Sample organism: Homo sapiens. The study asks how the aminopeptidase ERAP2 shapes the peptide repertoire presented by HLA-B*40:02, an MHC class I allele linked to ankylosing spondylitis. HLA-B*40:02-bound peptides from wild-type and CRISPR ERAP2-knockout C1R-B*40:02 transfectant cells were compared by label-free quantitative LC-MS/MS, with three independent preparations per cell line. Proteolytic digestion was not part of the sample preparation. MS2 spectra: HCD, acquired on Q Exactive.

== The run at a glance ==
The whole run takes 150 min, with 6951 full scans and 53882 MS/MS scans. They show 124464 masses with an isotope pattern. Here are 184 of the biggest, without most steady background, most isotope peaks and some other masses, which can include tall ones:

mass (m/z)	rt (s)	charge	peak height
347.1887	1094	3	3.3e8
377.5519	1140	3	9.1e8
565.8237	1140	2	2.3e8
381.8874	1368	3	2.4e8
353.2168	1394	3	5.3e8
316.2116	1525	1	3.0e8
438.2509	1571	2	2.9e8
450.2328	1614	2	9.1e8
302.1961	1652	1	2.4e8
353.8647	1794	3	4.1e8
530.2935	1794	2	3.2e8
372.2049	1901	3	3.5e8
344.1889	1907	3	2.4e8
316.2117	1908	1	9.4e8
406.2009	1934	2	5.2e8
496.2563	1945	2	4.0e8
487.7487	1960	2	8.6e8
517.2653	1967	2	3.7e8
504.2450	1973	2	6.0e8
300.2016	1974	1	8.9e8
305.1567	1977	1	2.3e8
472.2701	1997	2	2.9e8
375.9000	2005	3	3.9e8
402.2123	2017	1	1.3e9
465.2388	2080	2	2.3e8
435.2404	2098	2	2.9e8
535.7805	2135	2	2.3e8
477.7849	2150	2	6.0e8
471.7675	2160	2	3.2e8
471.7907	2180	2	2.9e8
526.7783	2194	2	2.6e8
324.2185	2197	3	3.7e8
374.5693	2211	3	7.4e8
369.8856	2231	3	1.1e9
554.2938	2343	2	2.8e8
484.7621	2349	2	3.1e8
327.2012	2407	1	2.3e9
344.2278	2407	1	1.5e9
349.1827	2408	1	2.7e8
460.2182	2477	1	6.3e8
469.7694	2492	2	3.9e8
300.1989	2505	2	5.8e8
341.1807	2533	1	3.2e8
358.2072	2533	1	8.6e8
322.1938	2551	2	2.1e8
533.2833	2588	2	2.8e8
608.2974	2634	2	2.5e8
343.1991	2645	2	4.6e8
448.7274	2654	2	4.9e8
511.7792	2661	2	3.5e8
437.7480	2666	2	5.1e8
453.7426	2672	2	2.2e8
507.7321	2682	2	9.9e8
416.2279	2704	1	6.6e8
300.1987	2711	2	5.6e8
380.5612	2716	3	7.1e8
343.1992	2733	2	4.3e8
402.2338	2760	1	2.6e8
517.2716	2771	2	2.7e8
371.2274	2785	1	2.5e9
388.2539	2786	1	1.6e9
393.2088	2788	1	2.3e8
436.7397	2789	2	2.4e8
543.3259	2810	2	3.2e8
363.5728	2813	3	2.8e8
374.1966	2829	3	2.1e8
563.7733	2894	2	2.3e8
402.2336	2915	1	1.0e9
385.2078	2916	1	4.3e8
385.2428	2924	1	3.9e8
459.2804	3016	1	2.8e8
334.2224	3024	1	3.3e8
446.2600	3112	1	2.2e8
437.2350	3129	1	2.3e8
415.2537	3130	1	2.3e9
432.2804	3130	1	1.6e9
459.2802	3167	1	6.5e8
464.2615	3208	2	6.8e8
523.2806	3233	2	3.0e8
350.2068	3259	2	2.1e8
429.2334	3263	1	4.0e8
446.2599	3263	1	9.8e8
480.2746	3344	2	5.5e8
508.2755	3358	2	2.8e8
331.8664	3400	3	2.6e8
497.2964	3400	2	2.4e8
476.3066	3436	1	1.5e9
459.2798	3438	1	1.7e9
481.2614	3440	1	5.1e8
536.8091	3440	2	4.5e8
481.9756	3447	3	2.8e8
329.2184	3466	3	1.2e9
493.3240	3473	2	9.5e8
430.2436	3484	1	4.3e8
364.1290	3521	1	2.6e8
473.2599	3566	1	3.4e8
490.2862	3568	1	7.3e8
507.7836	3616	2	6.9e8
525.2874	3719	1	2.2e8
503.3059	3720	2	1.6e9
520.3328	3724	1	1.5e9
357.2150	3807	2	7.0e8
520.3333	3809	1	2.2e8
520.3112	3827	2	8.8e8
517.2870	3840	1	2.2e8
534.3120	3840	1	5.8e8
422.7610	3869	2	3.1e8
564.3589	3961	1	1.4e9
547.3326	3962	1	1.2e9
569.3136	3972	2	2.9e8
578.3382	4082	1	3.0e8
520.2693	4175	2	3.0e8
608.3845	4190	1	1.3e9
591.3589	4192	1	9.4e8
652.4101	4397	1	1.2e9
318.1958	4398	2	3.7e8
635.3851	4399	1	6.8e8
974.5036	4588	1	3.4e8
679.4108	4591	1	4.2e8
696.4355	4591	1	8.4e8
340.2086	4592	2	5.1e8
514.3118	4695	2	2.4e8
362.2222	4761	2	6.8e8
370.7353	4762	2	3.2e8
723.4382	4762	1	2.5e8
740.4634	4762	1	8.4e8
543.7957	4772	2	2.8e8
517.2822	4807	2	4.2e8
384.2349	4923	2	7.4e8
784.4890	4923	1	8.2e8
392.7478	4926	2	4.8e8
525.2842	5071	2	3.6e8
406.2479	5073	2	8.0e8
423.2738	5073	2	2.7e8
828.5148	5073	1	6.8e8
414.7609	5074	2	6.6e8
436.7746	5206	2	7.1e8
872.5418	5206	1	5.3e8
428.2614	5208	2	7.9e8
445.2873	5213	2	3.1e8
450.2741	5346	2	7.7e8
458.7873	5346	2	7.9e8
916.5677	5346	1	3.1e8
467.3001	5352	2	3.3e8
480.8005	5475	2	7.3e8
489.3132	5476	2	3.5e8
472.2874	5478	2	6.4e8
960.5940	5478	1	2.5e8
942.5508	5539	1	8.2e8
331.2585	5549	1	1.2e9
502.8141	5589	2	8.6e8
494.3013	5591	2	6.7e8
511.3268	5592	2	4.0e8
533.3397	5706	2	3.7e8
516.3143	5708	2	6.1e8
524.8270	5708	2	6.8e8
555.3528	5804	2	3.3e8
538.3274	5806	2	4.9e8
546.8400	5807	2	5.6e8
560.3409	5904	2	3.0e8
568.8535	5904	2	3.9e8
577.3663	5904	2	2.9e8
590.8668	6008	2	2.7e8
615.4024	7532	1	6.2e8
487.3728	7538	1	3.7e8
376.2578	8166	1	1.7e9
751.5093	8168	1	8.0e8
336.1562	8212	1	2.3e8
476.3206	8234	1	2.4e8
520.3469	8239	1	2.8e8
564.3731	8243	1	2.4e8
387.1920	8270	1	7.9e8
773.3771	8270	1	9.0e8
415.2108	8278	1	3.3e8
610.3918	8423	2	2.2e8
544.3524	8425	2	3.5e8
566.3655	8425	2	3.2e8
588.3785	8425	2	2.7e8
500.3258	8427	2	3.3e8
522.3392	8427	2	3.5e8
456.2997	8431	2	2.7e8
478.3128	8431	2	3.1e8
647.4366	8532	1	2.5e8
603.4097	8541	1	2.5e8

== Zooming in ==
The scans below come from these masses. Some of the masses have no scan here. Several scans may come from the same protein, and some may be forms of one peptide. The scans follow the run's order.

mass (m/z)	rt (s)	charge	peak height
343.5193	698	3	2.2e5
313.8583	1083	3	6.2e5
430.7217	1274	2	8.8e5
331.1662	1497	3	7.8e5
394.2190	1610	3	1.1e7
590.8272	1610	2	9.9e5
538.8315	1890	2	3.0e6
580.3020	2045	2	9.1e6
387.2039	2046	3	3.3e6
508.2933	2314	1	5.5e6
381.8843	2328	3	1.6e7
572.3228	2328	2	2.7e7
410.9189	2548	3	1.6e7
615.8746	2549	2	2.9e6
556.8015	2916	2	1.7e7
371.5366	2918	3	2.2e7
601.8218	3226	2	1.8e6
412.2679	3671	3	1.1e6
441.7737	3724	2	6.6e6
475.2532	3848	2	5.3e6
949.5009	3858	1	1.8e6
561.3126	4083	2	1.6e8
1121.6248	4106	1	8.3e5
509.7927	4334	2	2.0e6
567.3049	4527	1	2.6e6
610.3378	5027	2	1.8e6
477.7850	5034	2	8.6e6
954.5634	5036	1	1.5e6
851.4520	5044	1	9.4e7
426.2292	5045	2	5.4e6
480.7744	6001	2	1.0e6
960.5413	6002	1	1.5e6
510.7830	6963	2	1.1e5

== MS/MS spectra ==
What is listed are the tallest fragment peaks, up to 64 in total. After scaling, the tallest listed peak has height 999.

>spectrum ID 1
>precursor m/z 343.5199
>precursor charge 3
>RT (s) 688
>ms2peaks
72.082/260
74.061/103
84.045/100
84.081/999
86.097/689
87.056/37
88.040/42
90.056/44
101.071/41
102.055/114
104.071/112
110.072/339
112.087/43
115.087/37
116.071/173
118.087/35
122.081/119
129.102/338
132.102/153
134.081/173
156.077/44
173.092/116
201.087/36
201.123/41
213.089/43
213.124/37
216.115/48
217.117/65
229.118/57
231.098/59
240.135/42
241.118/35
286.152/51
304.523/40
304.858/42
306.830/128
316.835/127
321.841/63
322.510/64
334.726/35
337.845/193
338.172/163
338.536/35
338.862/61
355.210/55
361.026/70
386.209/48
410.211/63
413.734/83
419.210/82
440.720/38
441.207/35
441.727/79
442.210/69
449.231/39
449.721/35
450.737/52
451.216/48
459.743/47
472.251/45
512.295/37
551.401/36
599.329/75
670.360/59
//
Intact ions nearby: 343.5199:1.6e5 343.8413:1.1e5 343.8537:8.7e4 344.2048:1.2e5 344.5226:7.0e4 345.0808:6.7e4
Proposed peptides:
* KETASSRHL [near certain, 98%]
Ion assignments: 74.06 (immonium T); 84.05 (immonium E-H2O); 84.08 (immonium K-NH3); 86.10 (immonium L/I); 102.06 (immonium E); 110.07 (immonium H); 112.09 (immonium R-NH3); 132.10 (y1); 240.14 (b2-H2O); 241.12 (b2-NH3); 337.85 (precursor-NH3+++); 386.21 (y7++); 440.72 (b8-NH3++); 441.73 (y8-H2O++); 442.21 (y8-NH3++); 449.23 (b8++); 450.74 (y8++); 512.30 (y4); 599.33 (y5); 670.36 (y6)

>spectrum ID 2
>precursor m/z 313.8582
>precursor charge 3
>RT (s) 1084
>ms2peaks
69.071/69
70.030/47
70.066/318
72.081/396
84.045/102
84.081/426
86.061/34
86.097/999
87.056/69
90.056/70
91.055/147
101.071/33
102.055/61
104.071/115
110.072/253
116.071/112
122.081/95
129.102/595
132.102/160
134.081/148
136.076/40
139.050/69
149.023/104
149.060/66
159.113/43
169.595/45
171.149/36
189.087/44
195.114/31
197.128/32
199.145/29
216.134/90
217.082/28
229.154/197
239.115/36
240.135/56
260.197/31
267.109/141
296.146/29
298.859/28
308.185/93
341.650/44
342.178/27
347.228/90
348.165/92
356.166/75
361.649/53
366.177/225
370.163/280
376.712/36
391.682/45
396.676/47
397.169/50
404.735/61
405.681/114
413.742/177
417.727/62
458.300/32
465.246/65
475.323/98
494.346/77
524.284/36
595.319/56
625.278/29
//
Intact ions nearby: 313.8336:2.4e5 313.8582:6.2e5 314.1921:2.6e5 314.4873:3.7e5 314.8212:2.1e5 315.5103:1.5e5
Proposed peptides:
* HEVVKSKL [near certain, 99%]
Ion assignments: 72.08 (immonium V); 84.05 (immonium E-H2O); 84.08 (immonium K-NH3); 86.10 (immonium L/I); 102.06 (immonium E); 110.07 (immonium H); 132.10 (y1); 239.12 (a2); 260.20 (y2); 267.11 (b2); 308.19 (precursor-NH3+++); 347.23 (y3); 348.17 (b3-H2O); 366.18 (b3); 404.74 (b7++); 458.30 (y4-NH3); 465.25 (b4); 475.32 (y4)

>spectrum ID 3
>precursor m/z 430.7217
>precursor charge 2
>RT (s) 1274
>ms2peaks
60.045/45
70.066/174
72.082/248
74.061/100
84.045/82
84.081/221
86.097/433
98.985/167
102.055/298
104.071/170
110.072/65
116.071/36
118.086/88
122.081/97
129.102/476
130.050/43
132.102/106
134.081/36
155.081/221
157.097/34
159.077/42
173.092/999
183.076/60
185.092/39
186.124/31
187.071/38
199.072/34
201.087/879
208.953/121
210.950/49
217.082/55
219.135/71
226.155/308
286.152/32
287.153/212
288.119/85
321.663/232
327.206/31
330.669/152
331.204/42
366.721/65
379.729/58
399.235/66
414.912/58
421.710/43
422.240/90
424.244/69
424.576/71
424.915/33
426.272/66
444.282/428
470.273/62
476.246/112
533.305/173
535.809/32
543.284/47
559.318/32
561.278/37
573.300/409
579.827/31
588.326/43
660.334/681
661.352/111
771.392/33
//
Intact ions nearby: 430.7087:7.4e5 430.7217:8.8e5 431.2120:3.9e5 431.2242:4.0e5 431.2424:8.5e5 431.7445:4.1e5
Proposed peptides:
* AETDPKTV [very likely, 85%]
* ESAEPKTV [long shot, 15%]
Another sequence also explains some of the peaks.
Ion assignments (best match): 70.07 (immonium P); 72.08 (immonium V); 74.06 (immonium T); 84.05 (immonium E-H2O); 84.08 (immonium K-NH3); 102.06 (immonium E); 118.09 (y1); 173.09 (a2); 183.08 (b2-H2O); 201.09 (b2); 219.14 (y2); 321.66 (b6++); 327.21 (internal PKT); 426.27 (y4-H2O); 444.28 (y4); 771.39 (y7-H2O)

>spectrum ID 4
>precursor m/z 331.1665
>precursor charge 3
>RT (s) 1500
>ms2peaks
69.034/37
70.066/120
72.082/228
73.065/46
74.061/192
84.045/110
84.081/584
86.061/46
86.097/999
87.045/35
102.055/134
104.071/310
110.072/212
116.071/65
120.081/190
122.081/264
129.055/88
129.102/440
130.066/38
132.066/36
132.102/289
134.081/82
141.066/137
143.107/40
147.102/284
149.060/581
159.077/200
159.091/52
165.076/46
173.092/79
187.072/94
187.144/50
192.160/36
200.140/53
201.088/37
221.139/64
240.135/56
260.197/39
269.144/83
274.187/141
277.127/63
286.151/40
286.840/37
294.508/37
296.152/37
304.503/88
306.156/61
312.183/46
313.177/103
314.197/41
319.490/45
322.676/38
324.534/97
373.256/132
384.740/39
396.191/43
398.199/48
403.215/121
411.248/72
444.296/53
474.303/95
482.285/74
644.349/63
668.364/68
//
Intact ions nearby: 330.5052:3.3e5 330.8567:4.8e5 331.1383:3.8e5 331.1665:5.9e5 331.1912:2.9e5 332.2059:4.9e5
Proposed peptides:
* GEHWAHRV [near certain, 99%]
Ion assignments: 72.08 (immonium V); 84.05 (immonium E-H2O); 102.06 (immonium E); 110.07 (immonium H); 159.08 (a2); 159.09 (immonium W); 187.07 (b2); 269.14 (y6+++); 274.19 (y2); 403.22 (y6++); 411.25 (y3); 482.29 (y4); 668.36 (y5)

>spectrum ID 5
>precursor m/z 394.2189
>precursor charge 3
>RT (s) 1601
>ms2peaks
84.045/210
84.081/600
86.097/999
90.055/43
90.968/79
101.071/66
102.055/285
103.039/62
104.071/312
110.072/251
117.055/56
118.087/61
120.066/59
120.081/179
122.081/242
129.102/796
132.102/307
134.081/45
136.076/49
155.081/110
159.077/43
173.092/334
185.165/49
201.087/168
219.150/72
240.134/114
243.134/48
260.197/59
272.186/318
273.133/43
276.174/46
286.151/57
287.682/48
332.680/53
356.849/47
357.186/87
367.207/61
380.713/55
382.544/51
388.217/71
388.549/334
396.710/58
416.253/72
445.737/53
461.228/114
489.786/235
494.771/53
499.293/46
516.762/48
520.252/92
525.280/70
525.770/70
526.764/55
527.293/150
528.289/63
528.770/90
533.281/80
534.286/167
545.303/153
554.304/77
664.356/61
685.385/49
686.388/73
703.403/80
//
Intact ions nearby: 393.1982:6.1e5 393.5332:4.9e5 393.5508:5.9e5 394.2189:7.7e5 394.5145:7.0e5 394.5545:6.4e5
Proposed peptides:
* REALGHQEKL [near certain, 99%]
Ion assignments: 84.05 (immonium E-H2O); 84.08 (immonium K-NH3); 86.10 (immonium L/I); 101.07 (immonium Q); 102.06 (immonium E); 110.07 (immonium H); 132.10 (y1); 260.20 (y2); 286.15 (b2); 332.68 (b6++); 357.19 (b3); 388.22 (precursor-H2O+++); 388.55 (precursor-NH3+++); 396.71 (b7++); 461.23 (b8++); 499.29 (y4-H2O); 516.76 (b9-NH3++); 525.28 (b9++); 527.29 (b5); 664.36 (b6)

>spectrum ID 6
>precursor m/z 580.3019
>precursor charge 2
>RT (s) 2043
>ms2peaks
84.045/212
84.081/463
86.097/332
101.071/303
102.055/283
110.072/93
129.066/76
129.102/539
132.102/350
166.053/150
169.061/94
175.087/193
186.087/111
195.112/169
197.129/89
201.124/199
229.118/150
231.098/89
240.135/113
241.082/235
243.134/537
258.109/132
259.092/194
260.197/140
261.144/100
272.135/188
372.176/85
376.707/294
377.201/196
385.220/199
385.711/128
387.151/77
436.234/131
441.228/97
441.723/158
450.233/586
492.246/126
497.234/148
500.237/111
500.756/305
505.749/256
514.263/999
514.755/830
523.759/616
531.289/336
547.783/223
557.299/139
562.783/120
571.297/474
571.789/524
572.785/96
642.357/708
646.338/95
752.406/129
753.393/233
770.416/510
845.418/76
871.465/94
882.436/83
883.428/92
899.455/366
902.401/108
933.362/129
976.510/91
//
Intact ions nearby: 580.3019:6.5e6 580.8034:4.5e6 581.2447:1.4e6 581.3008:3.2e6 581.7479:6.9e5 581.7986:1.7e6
Proposed peptides:
* RDLEKQEEL [near certain, 99%]
Ion assignments: 84.05 (immonium E-H2O); 84.08 (immonium K-NH3); 86.10 (immonium L/I); 101.07 (immonium Q); 102.06 (immonium E); 132.10 (y1); 201.12 (internal DL-CO); 229.12 (internal DL); 231.10 (internal EE-CO); 241.08 (internal EE-H2O); 243.13 (y2-H2O); 258.11 (internal QE); 259.09 (internal EE); 261.14 (y2); 272.14 (b2); 372.18 (y3-H2O); 376.71 (b6-H2O++); 377.20 (b6-NH3++); 385.22 (b3); 385.71 (b6++); 387.15 (internal QEE); 441.23 (b7-H2O++); 441.72 (b7-NH3++); 450.23 (b7++); 497.23 (b4-NH3); 500.24 (y4-H2O); 505.75 (b8-H2O++); 514.26 (b4); 514.76 (b8++); 571.30 (precursor-H2O++); 571.79 (precursor-NH3++); 642.36 (b5); 646.34 (y5); 752.41 (b6-H2O); 753.39 (b6-NH3); 770.42 (b6); 871.47 (a7); 882.44 (b7-NH3); 899.46 (b7)

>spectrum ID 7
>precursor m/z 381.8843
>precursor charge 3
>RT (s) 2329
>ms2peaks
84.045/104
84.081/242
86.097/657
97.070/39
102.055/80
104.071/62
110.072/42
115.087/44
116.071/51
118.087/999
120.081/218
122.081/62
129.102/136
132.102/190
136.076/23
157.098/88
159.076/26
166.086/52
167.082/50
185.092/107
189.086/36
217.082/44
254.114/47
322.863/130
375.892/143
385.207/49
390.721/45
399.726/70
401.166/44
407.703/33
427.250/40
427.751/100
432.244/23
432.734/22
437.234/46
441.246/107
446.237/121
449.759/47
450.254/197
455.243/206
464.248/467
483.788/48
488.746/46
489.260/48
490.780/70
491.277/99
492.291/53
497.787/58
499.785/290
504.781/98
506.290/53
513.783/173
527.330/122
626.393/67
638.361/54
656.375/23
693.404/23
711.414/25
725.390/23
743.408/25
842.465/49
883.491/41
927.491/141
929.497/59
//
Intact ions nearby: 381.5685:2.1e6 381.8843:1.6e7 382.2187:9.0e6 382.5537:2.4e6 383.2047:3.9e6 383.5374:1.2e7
Proposed peptides:
* REKLPSSEVV [near certain, 99%]
Ion assignments: 84.05 (immonium E-H2O); 84.08 (immonium K-NH3); 86.10 (immonium L/I); 102.06 (immonium E); 118.09 (y1); 157.10 (internal PS-CO); 167.08 (internal PS-H2O); 185.09 (internal PS); 189.09 (internal SE-CO); 217.08 (internal SE); 385.21 (internal LPSS); 390.72 (b7-H2O++); 399.73 (b7++); 401.17 (internal PSSE); 455.24 (b8-H2O++); 464.25 (b8++); 504.78 (b9-H2O++); 513.78 (b9++); 527.33 (b4); 693.40 (b6-H2O); 711.41 (b6); 927.49 (b8)

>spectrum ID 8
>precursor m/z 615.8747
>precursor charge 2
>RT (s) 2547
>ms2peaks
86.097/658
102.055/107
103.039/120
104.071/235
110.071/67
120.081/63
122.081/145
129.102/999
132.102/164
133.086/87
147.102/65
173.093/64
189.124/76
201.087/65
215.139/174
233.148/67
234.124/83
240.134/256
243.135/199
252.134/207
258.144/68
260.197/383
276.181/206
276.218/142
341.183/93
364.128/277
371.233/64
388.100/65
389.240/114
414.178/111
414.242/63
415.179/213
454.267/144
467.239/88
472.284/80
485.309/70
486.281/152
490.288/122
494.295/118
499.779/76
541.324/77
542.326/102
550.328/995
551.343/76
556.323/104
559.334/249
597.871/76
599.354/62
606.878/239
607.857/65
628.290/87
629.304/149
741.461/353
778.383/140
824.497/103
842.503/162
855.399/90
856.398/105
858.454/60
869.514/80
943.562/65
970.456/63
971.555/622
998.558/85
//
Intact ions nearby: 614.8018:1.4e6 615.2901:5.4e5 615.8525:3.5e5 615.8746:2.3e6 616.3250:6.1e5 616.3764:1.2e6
Proposed peptides:
* REKTLITEKL [near certain, 99%]
Ion assignments: 86.10 (immonium L/I); 102.06 (immonium E); 132.10 (y1); 215.14 (internal TL); 240.13 (internal EK-H2O); 258.14 (internal EK); 260.20 (y2); 371.23 (b6++); 389.24 (y3); 414.24 (b3); 486.28 (b8++); 490.29 (y4); 541.32 (b9-H2O++); 550.33 (b9++); 741.46 (b6); 824.50 (b7-H2O); 842.50 (b7); 943.56 (a8); 971.56 (b8)

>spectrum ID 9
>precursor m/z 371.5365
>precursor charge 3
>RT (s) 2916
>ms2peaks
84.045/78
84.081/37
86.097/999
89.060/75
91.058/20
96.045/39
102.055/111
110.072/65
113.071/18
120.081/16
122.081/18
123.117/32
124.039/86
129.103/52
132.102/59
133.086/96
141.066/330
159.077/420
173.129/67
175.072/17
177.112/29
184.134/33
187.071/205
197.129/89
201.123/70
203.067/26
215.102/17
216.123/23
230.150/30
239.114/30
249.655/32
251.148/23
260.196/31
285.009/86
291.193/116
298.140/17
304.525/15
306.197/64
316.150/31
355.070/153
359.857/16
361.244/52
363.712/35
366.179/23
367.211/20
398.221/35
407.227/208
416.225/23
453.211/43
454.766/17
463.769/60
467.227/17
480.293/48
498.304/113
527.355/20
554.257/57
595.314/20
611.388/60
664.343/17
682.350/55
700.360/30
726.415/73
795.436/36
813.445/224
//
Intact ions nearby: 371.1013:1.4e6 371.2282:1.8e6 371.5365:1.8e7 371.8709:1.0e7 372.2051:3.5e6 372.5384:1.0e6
Proposed peptides:
* GEISDIHTKL [near certain, 99%]
Ion assignments: 84.05 (immonium E-H2O); 84.08 (immonium K-NH3); 86.10 (immonium L/I); 102.06 (immonium E); 110.07 (immonium H); 132.10 (y1); 159.08 (a2); 173.13 (internal IS-CO); 175.07 (internal SD-CO); 187.07 (b2); 201.12 (internal IS); 203.07 (internal SD); 230.15 (internal TK); 239.11 (internal HT); 249.66 (y4++); 260.20 (y2); 298.14 (internal ISD-H2O); 306.20 (y5++); 316.15 (internal ISD); 361.24 (y3); 363.71 (y6++); 366.18 (internal DIH); 367.21 (internal HTK); 398.22 (y7-H2O++); 407.23 (y7++); 453.21 (internal SDIH); 454.77 (y8-H2O++); 463.77 (y8++); 467.23 (internal DIHT); 480.29 (y4-H2O); 498.30 (y4); 611.39 (y5); 726.42 (y6); 795.44 (y7-H2O); 813.45 (y7)

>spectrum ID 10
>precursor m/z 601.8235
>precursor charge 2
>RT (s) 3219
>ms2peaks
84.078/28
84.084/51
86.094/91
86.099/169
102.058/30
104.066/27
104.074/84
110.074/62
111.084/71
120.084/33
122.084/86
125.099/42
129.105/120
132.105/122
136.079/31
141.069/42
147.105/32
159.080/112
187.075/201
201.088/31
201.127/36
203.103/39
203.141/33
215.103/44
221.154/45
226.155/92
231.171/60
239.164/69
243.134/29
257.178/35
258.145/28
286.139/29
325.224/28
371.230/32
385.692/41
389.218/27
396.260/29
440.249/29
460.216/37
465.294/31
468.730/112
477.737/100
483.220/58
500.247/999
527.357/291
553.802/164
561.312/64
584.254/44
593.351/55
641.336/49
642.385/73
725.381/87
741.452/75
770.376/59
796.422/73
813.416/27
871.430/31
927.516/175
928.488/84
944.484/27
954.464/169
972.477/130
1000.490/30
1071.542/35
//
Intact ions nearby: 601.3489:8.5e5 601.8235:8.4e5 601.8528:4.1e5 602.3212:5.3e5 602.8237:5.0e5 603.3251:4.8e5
Proposed peptides:
* REQLNETTVL [very likely, 90%]
Ion assignments: 231.17 (y2); 385.69 (b6++); 477.74 (b8-H2O++); 641.34 (b5); 770.38 (b6); 871.43 (b7); 944.48 (a8); 954.46 (b8-H2O); 972.48 (b8); 1071.54 (b9)

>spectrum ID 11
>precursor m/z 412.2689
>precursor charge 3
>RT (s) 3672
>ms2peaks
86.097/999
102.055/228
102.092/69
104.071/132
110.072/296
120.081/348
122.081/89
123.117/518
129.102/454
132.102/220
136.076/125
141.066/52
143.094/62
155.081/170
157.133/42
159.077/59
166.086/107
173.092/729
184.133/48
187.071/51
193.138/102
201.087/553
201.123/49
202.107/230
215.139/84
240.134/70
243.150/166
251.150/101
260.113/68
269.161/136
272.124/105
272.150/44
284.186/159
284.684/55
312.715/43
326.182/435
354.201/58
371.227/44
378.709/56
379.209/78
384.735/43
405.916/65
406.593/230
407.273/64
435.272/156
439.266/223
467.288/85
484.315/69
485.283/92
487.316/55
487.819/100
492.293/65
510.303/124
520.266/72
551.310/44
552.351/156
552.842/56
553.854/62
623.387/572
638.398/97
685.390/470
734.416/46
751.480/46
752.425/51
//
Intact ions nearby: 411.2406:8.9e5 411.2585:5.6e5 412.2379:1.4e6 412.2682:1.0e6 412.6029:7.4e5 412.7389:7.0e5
Proposed peptides:
* KELLIKIQHL [near certain, 99%]
Ion assignments: 86.10 (immonium L/I); 102.06 (immonium E); 110.07 (immonium H); 132.10 (y1); 240.13 (b2-H2O); 251.15 (y2-H2O); 269.16 (y2); 354.20 (b3-NH3); 371.23 (b3); 379.21 (y3-H2O); 406.59 (precursor-NH3+++); 467.29 (b4-NH3); 484.32 (b4); 492.29 (y4-H2O); 510.30 (y4); 552.35 (b9++); 553.85 (y9++); 638.40 (y5); 751.48 (y6)
Probably mixed in: AEAIIHGL, 2+, precursor 412.24. Ions: 201.09 (b2); 272.12 (b3); 326.18 (y3); 439.27 (y4); 623.39 (y6); 752.43 (y7)

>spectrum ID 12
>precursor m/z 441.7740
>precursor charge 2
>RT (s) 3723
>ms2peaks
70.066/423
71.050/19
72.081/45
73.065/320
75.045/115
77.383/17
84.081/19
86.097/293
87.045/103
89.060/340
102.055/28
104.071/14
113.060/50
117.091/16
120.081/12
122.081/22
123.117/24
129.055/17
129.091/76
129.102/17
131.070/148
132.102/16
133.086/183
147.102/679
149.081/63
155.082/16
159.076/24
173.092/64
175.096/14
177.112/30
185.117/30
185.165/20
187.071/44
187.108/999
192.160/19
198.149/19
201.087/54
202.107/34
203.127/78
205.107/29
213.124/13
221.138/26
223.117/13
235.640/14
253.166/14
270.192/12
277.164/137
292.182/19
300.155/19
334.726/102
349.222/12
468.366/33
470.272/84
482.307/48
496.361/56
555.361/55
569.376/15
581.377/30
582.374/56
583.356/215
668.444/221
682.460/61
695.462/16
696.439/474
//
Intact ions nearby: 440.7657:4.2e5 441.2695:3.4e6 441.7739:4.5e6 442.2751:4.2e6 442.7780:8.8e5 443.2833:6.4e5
Proposed peptides:
* AEIRIIPA [near certain, 99%]
Ion assignments: 70.07 (immonium P); 86.10 (immonium L/I); 102.06 (immonium E); 173.09 (a2); 187.11 (y2); 201.09 (b2); 235.64 (b4++); 270.19 (internal IR); 292.18 (b5++); 470.27 (b4); 496.36 (internal IRII); 555.36 (a5); 569.38 (y5); 583.36 (b5); 668.44 (a6); 682.46 (y6); 696.44 (b6)

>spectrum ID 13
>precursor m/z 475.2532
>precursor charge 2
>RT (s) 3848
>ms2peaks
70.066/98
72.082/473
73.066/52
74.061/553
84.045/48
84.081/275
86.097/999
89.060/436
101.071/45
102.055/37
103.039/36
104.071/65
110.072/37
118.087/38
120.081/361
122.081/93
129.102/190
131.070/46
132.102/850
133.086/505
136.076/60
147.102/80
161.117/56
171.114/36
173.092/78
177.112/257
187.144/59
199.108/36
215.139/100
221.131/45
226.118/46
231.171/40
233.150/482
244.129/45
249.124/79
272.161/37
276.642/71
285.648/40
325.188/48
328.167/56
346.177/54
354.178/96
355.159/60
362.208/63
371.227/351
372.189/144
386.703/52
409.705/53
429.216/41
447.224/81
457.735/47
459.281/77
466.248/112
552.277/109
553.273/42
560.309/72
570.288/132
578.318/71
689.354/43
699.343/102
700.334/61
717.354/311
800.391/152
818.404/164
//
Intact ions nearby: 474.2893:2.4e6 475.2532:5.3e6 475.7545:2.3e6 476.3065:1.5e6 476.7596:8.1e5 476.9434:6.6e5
Proposed peptides:
* KDQPTFTL [very likely, 95%]
Ion assignments: 70.07 (immonium P); 74.06 (immonium T); 84.05 (immonium Q-NH3); 84.08 (immonium K-NH3); 86.10 (immonium L/I); 101.07 (immonium Q); 120.08 (immonium F); 132.10 (y1); 171.11 (internal PT-CO); 199.11 (internal PT); 215.14 (y2-H2O); 221.13 (internal TF-CO); 226.12 (b2-H2O); 233.15 (y2); 244.13 (b2); 249.12 (internal TF); 276.64 (b5-H2O++); 285.65 (b5++); 328.17 (internal PTF-H2O); 346.18 (internal PTF); 354.18 (b3-H2O); 355.16 (b3-NH3); 362.21 (y3-H2O); 372.19 (b3); 409.71 (b7++); 447.22 (internal PTFT); 466.25 (precursor-H2O++); 552.28 (b5-H2O); 560.31 (y5-H2O); 570.29 (b5); 578.32 (y5); 689.35 (y6-NH3); 699.34 (b6-H2O); 700.33 (b6-NH3); 717.35 (b6); 800.39 (b7-H2O); 818.40 (b7)

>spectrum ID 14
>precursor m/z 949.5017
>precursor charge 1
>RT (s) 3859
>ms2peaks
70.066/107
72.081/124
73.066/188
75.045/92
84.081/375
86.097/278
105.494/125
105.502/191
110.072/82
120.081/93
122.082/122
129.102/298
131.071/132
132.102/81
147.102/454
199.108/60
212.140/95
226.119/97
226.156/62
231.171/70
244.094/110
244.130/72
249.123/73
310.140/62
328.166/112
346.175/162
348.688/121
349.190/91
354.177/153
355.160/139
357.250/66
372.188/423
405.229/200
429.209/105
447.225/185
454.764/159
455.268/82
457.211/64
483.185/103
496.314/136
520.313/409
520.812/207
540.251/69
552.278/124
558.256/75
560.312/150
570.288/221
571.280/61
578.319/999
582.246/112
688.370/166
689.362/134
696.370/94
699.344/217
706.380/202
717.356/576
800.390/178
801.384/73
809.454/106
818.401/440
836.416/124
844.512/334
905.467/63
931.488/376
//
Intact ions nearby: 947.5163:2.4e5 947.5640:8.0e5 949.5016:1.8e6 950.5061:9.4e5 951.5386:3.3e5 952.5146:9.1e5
Same neutral mass as scan 13, at another charge and at about the same time. Recurring here: scan 13's b2, b3, b5, b6, b7, y1 and y5.
Proposed peptides:
* KDQPTFTL [near certain, 99%]
Ion assignments: 70.07 (immonium P); 84.08 (immonium K-NH3); 86.10 (immonium L/I); 120.08 (immonium F); 132.10 (y1); 199.11 (internal PT); 226.12 (internal QP); 244.09 (internal DQ); 244.13 (b2); 249.12 (internal TF); 328.17 (internal PTF-H2O); 346.18 (internal PTF); 372.19 (b3); 447.23 (internal PTFT); 552.28 (b5-H2O); 560.31 (y5-H2O); 570.29 (b5); 578.32 (y5); 688.37 (y6-H2O); 689.36 (a6); 699.34 (b6-H2O); 706.38 (y6); 717.36 (b6); 800.39 (b7-H2O); 801.38 (b7-NH3); 818.40 (b7); 931.49 (precursor-H2O)

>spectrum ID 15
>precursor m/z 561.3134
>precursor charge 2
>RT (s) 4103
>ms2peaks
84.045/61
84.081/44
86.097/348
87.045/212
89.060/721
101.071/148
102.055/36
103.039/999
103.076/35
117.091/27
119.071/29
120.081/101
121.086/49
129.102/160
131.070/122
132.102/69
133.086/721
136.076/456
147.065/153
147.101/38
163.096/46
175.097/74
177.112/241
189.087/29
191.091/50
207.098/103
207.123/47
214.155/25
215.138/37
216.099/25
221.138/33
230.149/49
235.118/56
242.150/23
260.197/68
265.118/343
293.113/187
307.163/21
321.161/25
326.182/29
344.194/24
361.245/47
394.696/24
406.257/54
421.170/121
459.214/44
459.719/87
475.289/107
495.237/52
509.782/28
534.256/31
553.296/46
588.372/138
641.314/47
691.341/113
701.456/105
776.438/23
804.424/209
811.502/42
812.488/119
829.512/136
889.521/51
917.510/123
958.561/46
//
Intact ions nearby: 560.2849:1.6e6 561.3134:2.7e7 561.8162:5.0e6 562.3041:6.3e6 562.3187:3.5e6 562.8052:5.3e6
Proposed peptides:
* YEQILNTKL [near certain, 99%]
Ion assignments: 84.05 (immonium E-H2O); 84.08 (immonium K-NH3); 86.10 (immonium L/I); 101.07 (immonium Q); 102.06 (immonium E); 132.10 (y1); 136.08 (immonium Y); 260.20 (y2); 265.12 (a2); 293.11 (b2); 326.18 (internal NTK-H2O); 344.19 (internal NTK); 361.25 (y3); 406.26 (y7-H2O++); 421.17 (b3); 475.29 (y4); 534.26 (b4); 588.37 (y5); 701.46 (y6); 811.50 (y7-H2O); 812.49 (y7-NH3); 829.51 (y7); 958.56 (y8)

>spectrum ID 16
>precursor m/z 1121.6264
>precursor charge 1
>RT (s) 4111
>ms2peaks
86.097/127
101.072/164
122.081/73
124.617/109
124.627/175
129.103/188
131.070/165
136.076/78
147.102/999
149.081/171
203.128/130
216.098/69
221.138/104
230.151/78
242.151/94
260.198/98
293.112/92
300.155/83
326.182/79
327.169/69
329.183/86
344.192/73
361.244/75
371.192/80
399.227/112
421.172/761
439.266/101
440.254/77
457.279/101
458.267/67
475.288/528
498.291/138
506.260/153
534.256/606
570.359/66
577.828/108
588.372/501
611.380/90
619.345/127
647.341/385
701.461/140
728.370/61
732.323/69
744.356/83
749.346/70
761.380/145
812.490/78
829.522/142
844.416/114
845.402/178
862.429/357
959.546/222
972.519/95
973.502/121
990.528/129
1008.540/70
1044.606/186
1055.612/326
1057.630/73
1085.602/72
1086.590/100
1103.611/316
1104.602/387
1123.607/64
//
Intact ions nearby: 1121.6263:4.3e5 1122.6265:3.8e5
The same neutral mass as scan 15, at another charge and at about the same time. Shared peaks include scan 15's b3, b4, y2, y3, y4, y5, y6 and y7.
Proposed peptides:
* YEQILNTKL [near certain, 99%]
Ion assignments: 86.10 (immonium L/I); 101.07 (immonium Q); 136.08 (immonium Y); 216.10 (internal NT); 230.15 (internal TK); 242.15 (internal QI); 260.20 (y2); 293.11 (b2); 326.18 (internal NTK-H2O); 329.18 (internal LNT); 344.19 (internal NTK); 361.24 (y3); 371.19 (internal EQI); 421.17 (b3); 457.28 (y4-H2O); 458.27 (y4-NH3); 475.29 (y4); 506.26 (a4); 534.26 (b4); 570.36 (y5-H2O); 588.37 (y5); 619.35 (a5); 647.34 (b5); 701.46 (y6); 744.36 (b6-NH3); 761.38 (b6); 812.49 (y7-NH3); 829.52 (y7); 844.42 (b7-H2O); 845.40 (b7-NH3); 862.43 (b7); 972.52 (b8-H2O); 973.50 (b8-NH3); 990.53 (b8); 1103.61 (precursor-H2O); 1104.60 (precursor-NH3)

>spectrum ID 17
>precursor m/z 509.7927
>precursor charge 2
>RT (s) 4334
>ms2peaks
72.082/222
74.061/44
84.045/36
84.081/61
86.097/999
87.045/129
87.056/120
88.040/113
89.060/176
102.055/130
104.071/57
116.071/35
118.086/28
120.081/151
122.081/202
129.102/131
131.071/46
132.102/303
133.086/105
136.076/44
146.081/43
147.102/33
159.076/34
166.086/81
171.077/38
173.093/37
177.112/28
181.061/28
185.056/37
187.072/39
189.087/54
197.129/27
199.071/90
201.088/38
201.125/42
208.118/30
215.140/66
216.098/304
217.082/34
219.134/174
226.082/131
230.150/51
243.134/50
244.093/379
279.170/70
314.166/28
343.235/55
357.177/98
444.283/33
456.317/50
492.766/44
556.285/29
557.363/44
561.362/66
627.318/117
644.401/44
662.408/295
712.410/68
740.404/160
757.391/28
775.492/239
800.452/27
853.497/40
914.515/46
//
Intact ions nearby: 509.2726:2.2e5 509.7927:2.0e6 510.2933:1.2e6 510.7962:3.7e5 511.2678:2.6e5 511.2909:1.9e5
Proposed peptides:
* NEITKLTSL [near certain, 99%]
Ion assignments: 74.06 (immonium T); 84.05 (immonium E-H2O); 84.08 (immonium K-NH3); 86.10 (immonium L/I); 87.06 (a1); 102.06 (immonium E); 132.10 (y1); 171.08 (internal TS-H2O); 189.09 (internal TS); 197.13 (internal IT-H2O); 201.13 (y2-H2O); 215.14 (internal IT); 216.10 (a2); 219.13 (y2); 226.08 (b2-H2O); 230.15 (internal TK); 243.13 (internal EI); 244.09 (b2); 343.24 (internal ITK); 357.18 (b3); 444.28 (internal TKLT); 456.32 (internal ITKL); 561.36 (y5); 644.40 (y6-H2O); 662.41 (y6); 775.49 (y7); 800.45 (b7)

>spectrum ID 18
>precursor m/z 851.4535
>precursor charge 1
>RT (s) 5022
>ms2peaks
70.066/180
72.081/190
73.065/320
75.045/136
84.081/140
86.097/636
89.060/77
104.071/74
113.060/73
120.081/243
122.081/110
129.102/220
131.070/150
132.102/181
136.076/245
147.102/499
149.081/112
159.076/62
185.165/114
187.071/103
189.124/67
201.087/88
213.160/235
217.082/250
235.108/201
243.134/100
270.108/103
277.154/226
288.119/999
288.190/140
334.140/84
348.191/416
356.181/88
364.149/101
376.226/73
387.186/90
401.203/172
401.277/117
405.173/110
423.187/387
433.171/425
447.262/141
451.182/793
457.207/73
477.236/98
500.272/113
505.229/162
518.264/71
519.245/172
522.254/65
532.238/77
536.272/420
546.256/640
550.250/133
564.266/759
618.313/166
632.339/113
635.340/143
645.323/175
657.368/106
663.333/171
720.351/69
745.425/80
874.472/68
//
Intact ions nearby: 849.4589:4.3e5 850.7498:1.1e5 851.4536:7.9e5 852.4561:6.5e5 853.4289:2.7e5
Proposed peptides:
* SEAYLVGL [very likely, 90%]
Ion assignments: 72.08 (immonium V); 86.10 (immonium L/I); 132.10 (y1); 136.08 (immonium Y); 185.17 (internal LV-CO); 189.12 (y2); 201.09 (internal EA); 213.16 (internal LV); 217.08 (b2); 235.11 (internal AY); 277.15 (internal YL); 288.12 (b3); 288.19 (y3); 348.19 (internal AYL); 364.15 (internal EAY); 376.23 (internal YLV); 401.28 (y4); 423.19 (a4); 433.17 (b4-H2O); 447.26 (internal AYLV); 451.18 (b4); 477.24 (internal EAYL); 536.27 (a5); 546.26 (b5-H2O); 564.27 (b5); 635.34 (a6); 645.32 (b6-H2O); 663.33 (b6); 720.35 (b7)

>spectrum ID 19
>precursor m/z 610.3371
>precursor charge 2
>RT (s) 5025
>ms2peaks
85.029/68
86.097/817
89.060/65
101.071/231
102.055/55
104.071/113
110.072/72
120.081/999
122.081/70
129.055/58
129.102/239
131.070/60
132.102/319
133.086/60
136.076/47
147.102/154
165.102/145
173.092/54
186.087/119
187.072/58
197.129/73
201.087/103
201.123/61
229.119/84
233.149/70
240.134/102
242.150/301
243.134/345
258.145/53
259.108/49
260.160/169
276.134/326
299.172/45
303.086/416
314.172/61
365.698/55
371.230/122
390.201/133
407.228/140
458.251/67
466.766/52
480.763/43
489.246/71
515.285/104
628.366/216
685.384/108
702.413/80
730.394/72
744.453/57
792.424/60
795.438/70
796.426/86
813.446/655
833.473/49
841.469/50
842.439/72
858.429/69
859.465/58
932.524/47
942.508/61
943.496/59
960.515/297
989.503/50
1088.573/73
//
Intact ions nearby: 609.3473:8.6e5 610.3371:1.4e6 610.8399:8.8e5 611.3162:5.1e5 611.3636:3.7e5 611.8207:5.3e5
Proposed peptides:
* KELGSLGQFQL [near certain, 99%]
Ion assignments: 86.10 (immonium L/I); 101.07 (immonium Q); 102.06 (immonium E); 120.08 (immonium F); 132.10 (y1); 186.09 (internal GQ); 201.12 (internal SL); 240.13 (b2-H2O); 242.15 (y2-H2O); 243.13 (y2-NH3); 258.15 (b2); 260.16 (y2); 276.13 (internal QF); 299.17 (internal LGQ); 371.23 (b3); 390.20 (y3-NH3); 407.23 (y3); 480.76 (b9++); 515.29 (b5); 628.37 (b6); 685.38 (b7); 792.42 (y7); 795.44 (b8-H2O); 796.43 (b8-NH3); 813.45 (b8); 932.52 (a9); 942.51 (b9-H2O); 943.50 (b9-NH3); 960.52 (b9); 1088.57 (b10)

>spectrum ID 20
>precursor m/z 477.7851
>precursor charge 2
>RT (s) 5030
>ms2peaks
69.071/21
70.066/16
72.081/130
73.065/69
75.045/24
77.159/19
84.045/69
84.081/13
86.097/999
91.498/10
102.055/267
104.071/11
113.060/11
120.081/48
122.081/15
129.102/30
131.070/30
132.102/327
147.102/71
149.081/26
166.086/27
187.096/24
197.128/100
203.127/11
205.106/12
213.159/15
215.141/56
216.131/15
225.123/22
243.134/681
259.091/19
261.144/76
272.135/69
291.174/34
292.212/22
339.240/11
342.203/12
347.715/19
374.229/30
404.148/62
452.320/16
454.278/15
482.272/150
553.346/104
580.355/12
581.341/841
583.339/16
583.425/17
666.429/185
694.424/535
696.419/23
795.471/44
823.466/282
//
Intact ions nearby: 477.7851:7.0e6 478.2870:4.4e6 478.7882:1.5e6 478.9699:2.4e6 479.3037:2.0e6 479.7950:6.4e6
Proposed peptides:
* RDPLVIEL [near certain, 99%]
Ion assignments: 70.07 (immonium P); 72.08 (immonium V); 84.05 (immonium E-H2O); 86.10 (immonium L/I); 102.06 (immonium E); 132.10 (y1); 213.16 (internal LV); 243.13 (y2-H2O); 261.14 (y2); 272.14 (b2); 291.17 (b5++); 342.20 (internal VIE); 347.72 (b6++); 374.23 (y3); 454.28 (a4); 482.27 (b4); 553.35 (a5); 581.34 (b5); 666.43 (a6); 694.42 (b6); 795.47 (a7); 823.47 (b7)

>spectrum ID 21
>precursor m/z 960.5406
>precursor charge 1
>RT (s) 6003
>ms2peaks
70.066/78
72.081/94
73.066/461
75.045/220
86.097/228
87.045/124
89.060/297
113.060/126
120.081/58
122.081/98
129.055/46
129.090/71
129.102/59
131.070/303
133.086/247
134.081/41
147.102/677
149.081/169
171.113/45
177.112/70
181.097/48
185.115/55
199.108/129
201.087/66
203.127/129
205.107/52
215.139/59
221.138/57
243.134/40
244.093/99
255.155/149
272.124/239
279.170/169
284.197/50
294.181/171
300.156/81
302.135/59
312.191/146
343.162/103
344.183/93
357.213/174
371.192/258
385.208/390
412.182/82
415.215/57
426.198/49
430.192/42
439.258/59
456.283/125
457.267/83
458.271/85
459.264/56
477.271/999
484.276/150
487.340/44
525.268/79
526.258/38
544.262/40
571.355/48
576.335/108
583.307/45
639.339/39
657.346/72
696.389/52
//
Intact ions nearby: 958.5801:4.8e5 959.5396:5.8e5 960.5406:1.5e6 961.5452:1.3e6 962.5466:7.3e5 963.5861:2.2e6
Proposed peptides:
* AEAIVPTLF [near certain, 99%]
Ion assignments: 70.07 (immonium P); 72.08 (immonium V); 86.10 (immonium L/I); 120.08 (immonium F); 201.09 (b2); 272.12 (b3); 279.17 (y2); 284.20 (internal AIV); 294.18 (internal PTL-H2O); 312.19 (internal PTL); 357.21 (a4); 385.21 (b4); 456.28 (a5); 459.26 (y4-H2O); 477.27 (y4); 484.28 (b5); 576.34 (y5)

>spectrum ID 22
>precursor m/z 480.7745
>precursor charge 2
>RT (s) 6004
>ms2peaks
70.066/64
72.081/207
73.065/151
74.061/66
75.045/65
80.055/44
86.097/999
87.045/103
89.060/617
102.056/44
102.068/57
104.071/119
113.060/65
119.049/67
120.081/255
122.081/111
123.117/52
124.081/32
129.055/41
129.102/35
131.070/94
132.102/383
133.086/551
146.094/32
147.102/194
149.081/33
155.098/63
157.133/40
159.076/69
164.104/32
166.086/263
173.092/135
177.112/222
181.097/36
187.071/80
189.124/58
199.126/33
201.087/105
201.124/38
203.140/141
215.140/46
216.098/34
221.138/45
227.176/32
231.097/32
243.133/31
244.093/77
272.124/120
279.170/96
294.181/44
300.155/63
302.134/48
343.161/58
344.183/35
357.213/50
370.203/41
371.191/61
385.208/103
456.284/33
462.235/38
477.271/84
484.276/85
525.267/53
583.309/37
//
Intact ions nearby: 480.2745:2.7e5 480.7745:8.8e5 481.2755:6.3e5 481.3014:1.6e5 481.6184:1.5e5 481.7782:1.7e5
Same neutral mass as scan 21, in a different charge state and at about the same time. Shared peaks include that scan's b2, b3, b4, b5, y2 and y4.
Proposed peptides:
* AEAIVPTLF [near certain, 99%]
Ion assignments: 70.07 (immonium P); 72.08 (immonium V); 74.06 (immonium T); 86.10 (immonium L/I); 102.06 (immonium E); 120.08 (immonium F); 166.09 (y1); 173.09 (a2); 201.09 (b2); 272.12 (b3); 279.17 (y2); 357.21 (a4); 385.21 (b4); 456.28 (a5); 477.27 (y4); 484.28 (b5)

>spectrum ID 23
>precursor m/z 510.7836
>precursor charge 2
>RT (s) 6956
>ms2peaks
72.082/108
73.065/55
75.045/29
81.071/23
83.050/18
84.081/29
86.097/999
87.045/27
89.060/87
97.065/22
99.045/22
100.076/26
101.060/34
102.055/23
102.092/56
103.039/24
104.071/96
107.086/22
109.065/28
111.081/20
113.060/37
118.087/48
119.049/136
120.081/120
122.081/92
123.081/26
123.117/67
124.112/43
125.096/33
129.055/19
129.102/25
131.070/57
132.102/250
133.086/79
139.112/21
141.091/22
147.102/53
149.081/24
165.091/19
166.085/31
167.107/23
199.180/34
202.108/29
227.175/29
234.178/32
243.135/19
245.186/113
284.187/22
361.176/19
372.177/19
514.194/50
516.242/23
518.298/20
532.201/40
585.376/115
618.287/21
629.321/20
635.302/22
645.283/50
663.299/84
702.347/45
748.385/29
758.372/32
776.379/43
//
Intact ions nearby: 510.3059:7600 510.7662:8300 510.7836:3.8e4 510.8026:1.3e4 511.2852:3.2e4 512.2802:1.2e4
Proposed peptides:
* KEFLEEII [toss-up, 50%]
* LEEQYIIL [long shot, 25%]
Another sequence also explains some of the peaks.
Ion assignments (best match): 84.08 (immonium K-NH3); 86.10 (immonium L/I); 102.06 (immonium E); 120.08 (immonium F); 132.10 (y1); 227.18 (y2-H2O); 243.14 (internal LE); 245.19 (y2); 372.18 (internal LEE); 518.30 (b4); 629.32 (b5-H2O); 748.39 (a6); 758.37 (b6-H2O); 776.38 (b6)

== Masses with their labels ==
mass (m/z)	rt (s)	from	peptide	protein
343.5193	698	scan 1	KETASSRHL	LUZP1
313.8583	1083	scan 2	HEVVKSKL	CPED1
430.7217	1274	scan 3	AETDPKTV	HSBP1
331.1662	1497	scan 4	GEHWAHRV	TRIM11
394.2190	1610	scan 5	REALGHQEKL	GLE1
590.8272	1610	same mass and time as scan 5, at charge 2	REALGHQEKL	GLE1
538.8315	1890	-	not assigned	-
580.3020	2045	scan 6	RDLEKQEEL	CENPE
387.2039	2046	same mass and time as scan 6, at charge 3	RDLEKQEEL	CENPE
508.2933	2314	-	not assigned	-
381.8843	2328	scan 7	REKLPSSEVV	TIFA
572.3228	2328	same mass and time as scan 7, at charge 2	REKLPSSEVV	TIFA
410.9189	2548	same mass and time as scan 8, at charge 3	REKTLITEKL	CENPE
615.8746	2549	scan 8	REKTLITEKL	CENPE
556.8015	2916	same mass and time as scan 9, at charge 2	GEISDIHTKL	TBK1
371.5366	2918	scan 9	GEISDIHTKL	TBK1
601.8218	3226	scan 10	REQLNETTVL	CPED1
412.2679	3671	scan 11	KELLIKIQHL	CENPE
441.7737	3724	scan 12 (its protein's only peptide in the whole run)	AEIRIIPA	DHCR24 (rests on one peptide)
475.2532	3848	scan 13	KDQPTFTL	AKIRIN1
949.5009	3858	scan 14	KDQPTFTL	AKIRIN1
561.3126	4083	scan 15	YEQILNTKL	AKIRIN1
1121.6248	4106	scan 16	YEQILNTKL	AKIRIN1
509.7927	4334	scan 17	NEITKLTSL	CENPE
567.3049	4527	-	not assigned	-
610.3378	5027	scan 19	KELGSLGQFQL	CPED1
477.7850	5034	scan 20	RDPLVIEL	FKBP11
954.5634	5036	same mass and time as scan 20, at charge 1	RDPLVIEL	FKBP11
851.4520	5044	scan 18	SEAYLVGL	H3C15 (or a close relative)
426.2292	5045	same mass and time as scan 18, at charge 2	SEAYLVGL	H3C15 (or a close relative)
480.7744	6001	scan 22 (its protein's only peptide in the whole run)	AEAIVPTLF	CLASP2 (rests on one peptide)
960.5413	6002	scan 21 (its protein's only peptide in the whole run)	AEAIVPTLF	CLASP2 (rests on one peptide)
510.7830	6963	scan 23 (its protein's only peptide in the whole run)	KEFLEEII (uncertain)	UBE3B, if the peptide is right (rests on one peptide)

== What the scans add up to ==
- Scans 2, 10 and 19: 3 peptides of Cadherin-like and PC-esterase domain-containing protein 1 (CPED1, A4D0V7). These scans cover residues 247-256, 459-469 and 955-962 of its 1026 residues.
- Scans 6, 8, 11 and 17: 4 peptides of Centromere-associated protein E (CENPE, Q02224). These scans cover residues 695-703, 908-917, 1715-1723 and 2206-2215 of its 2701 residues.
- Scans 13, 14, 15 and 16: 2 peptides of Akirin-1 (AKIRIN1, Q9H9L7). These scans cover residues 127-134 and 156-164 of its 192 residues.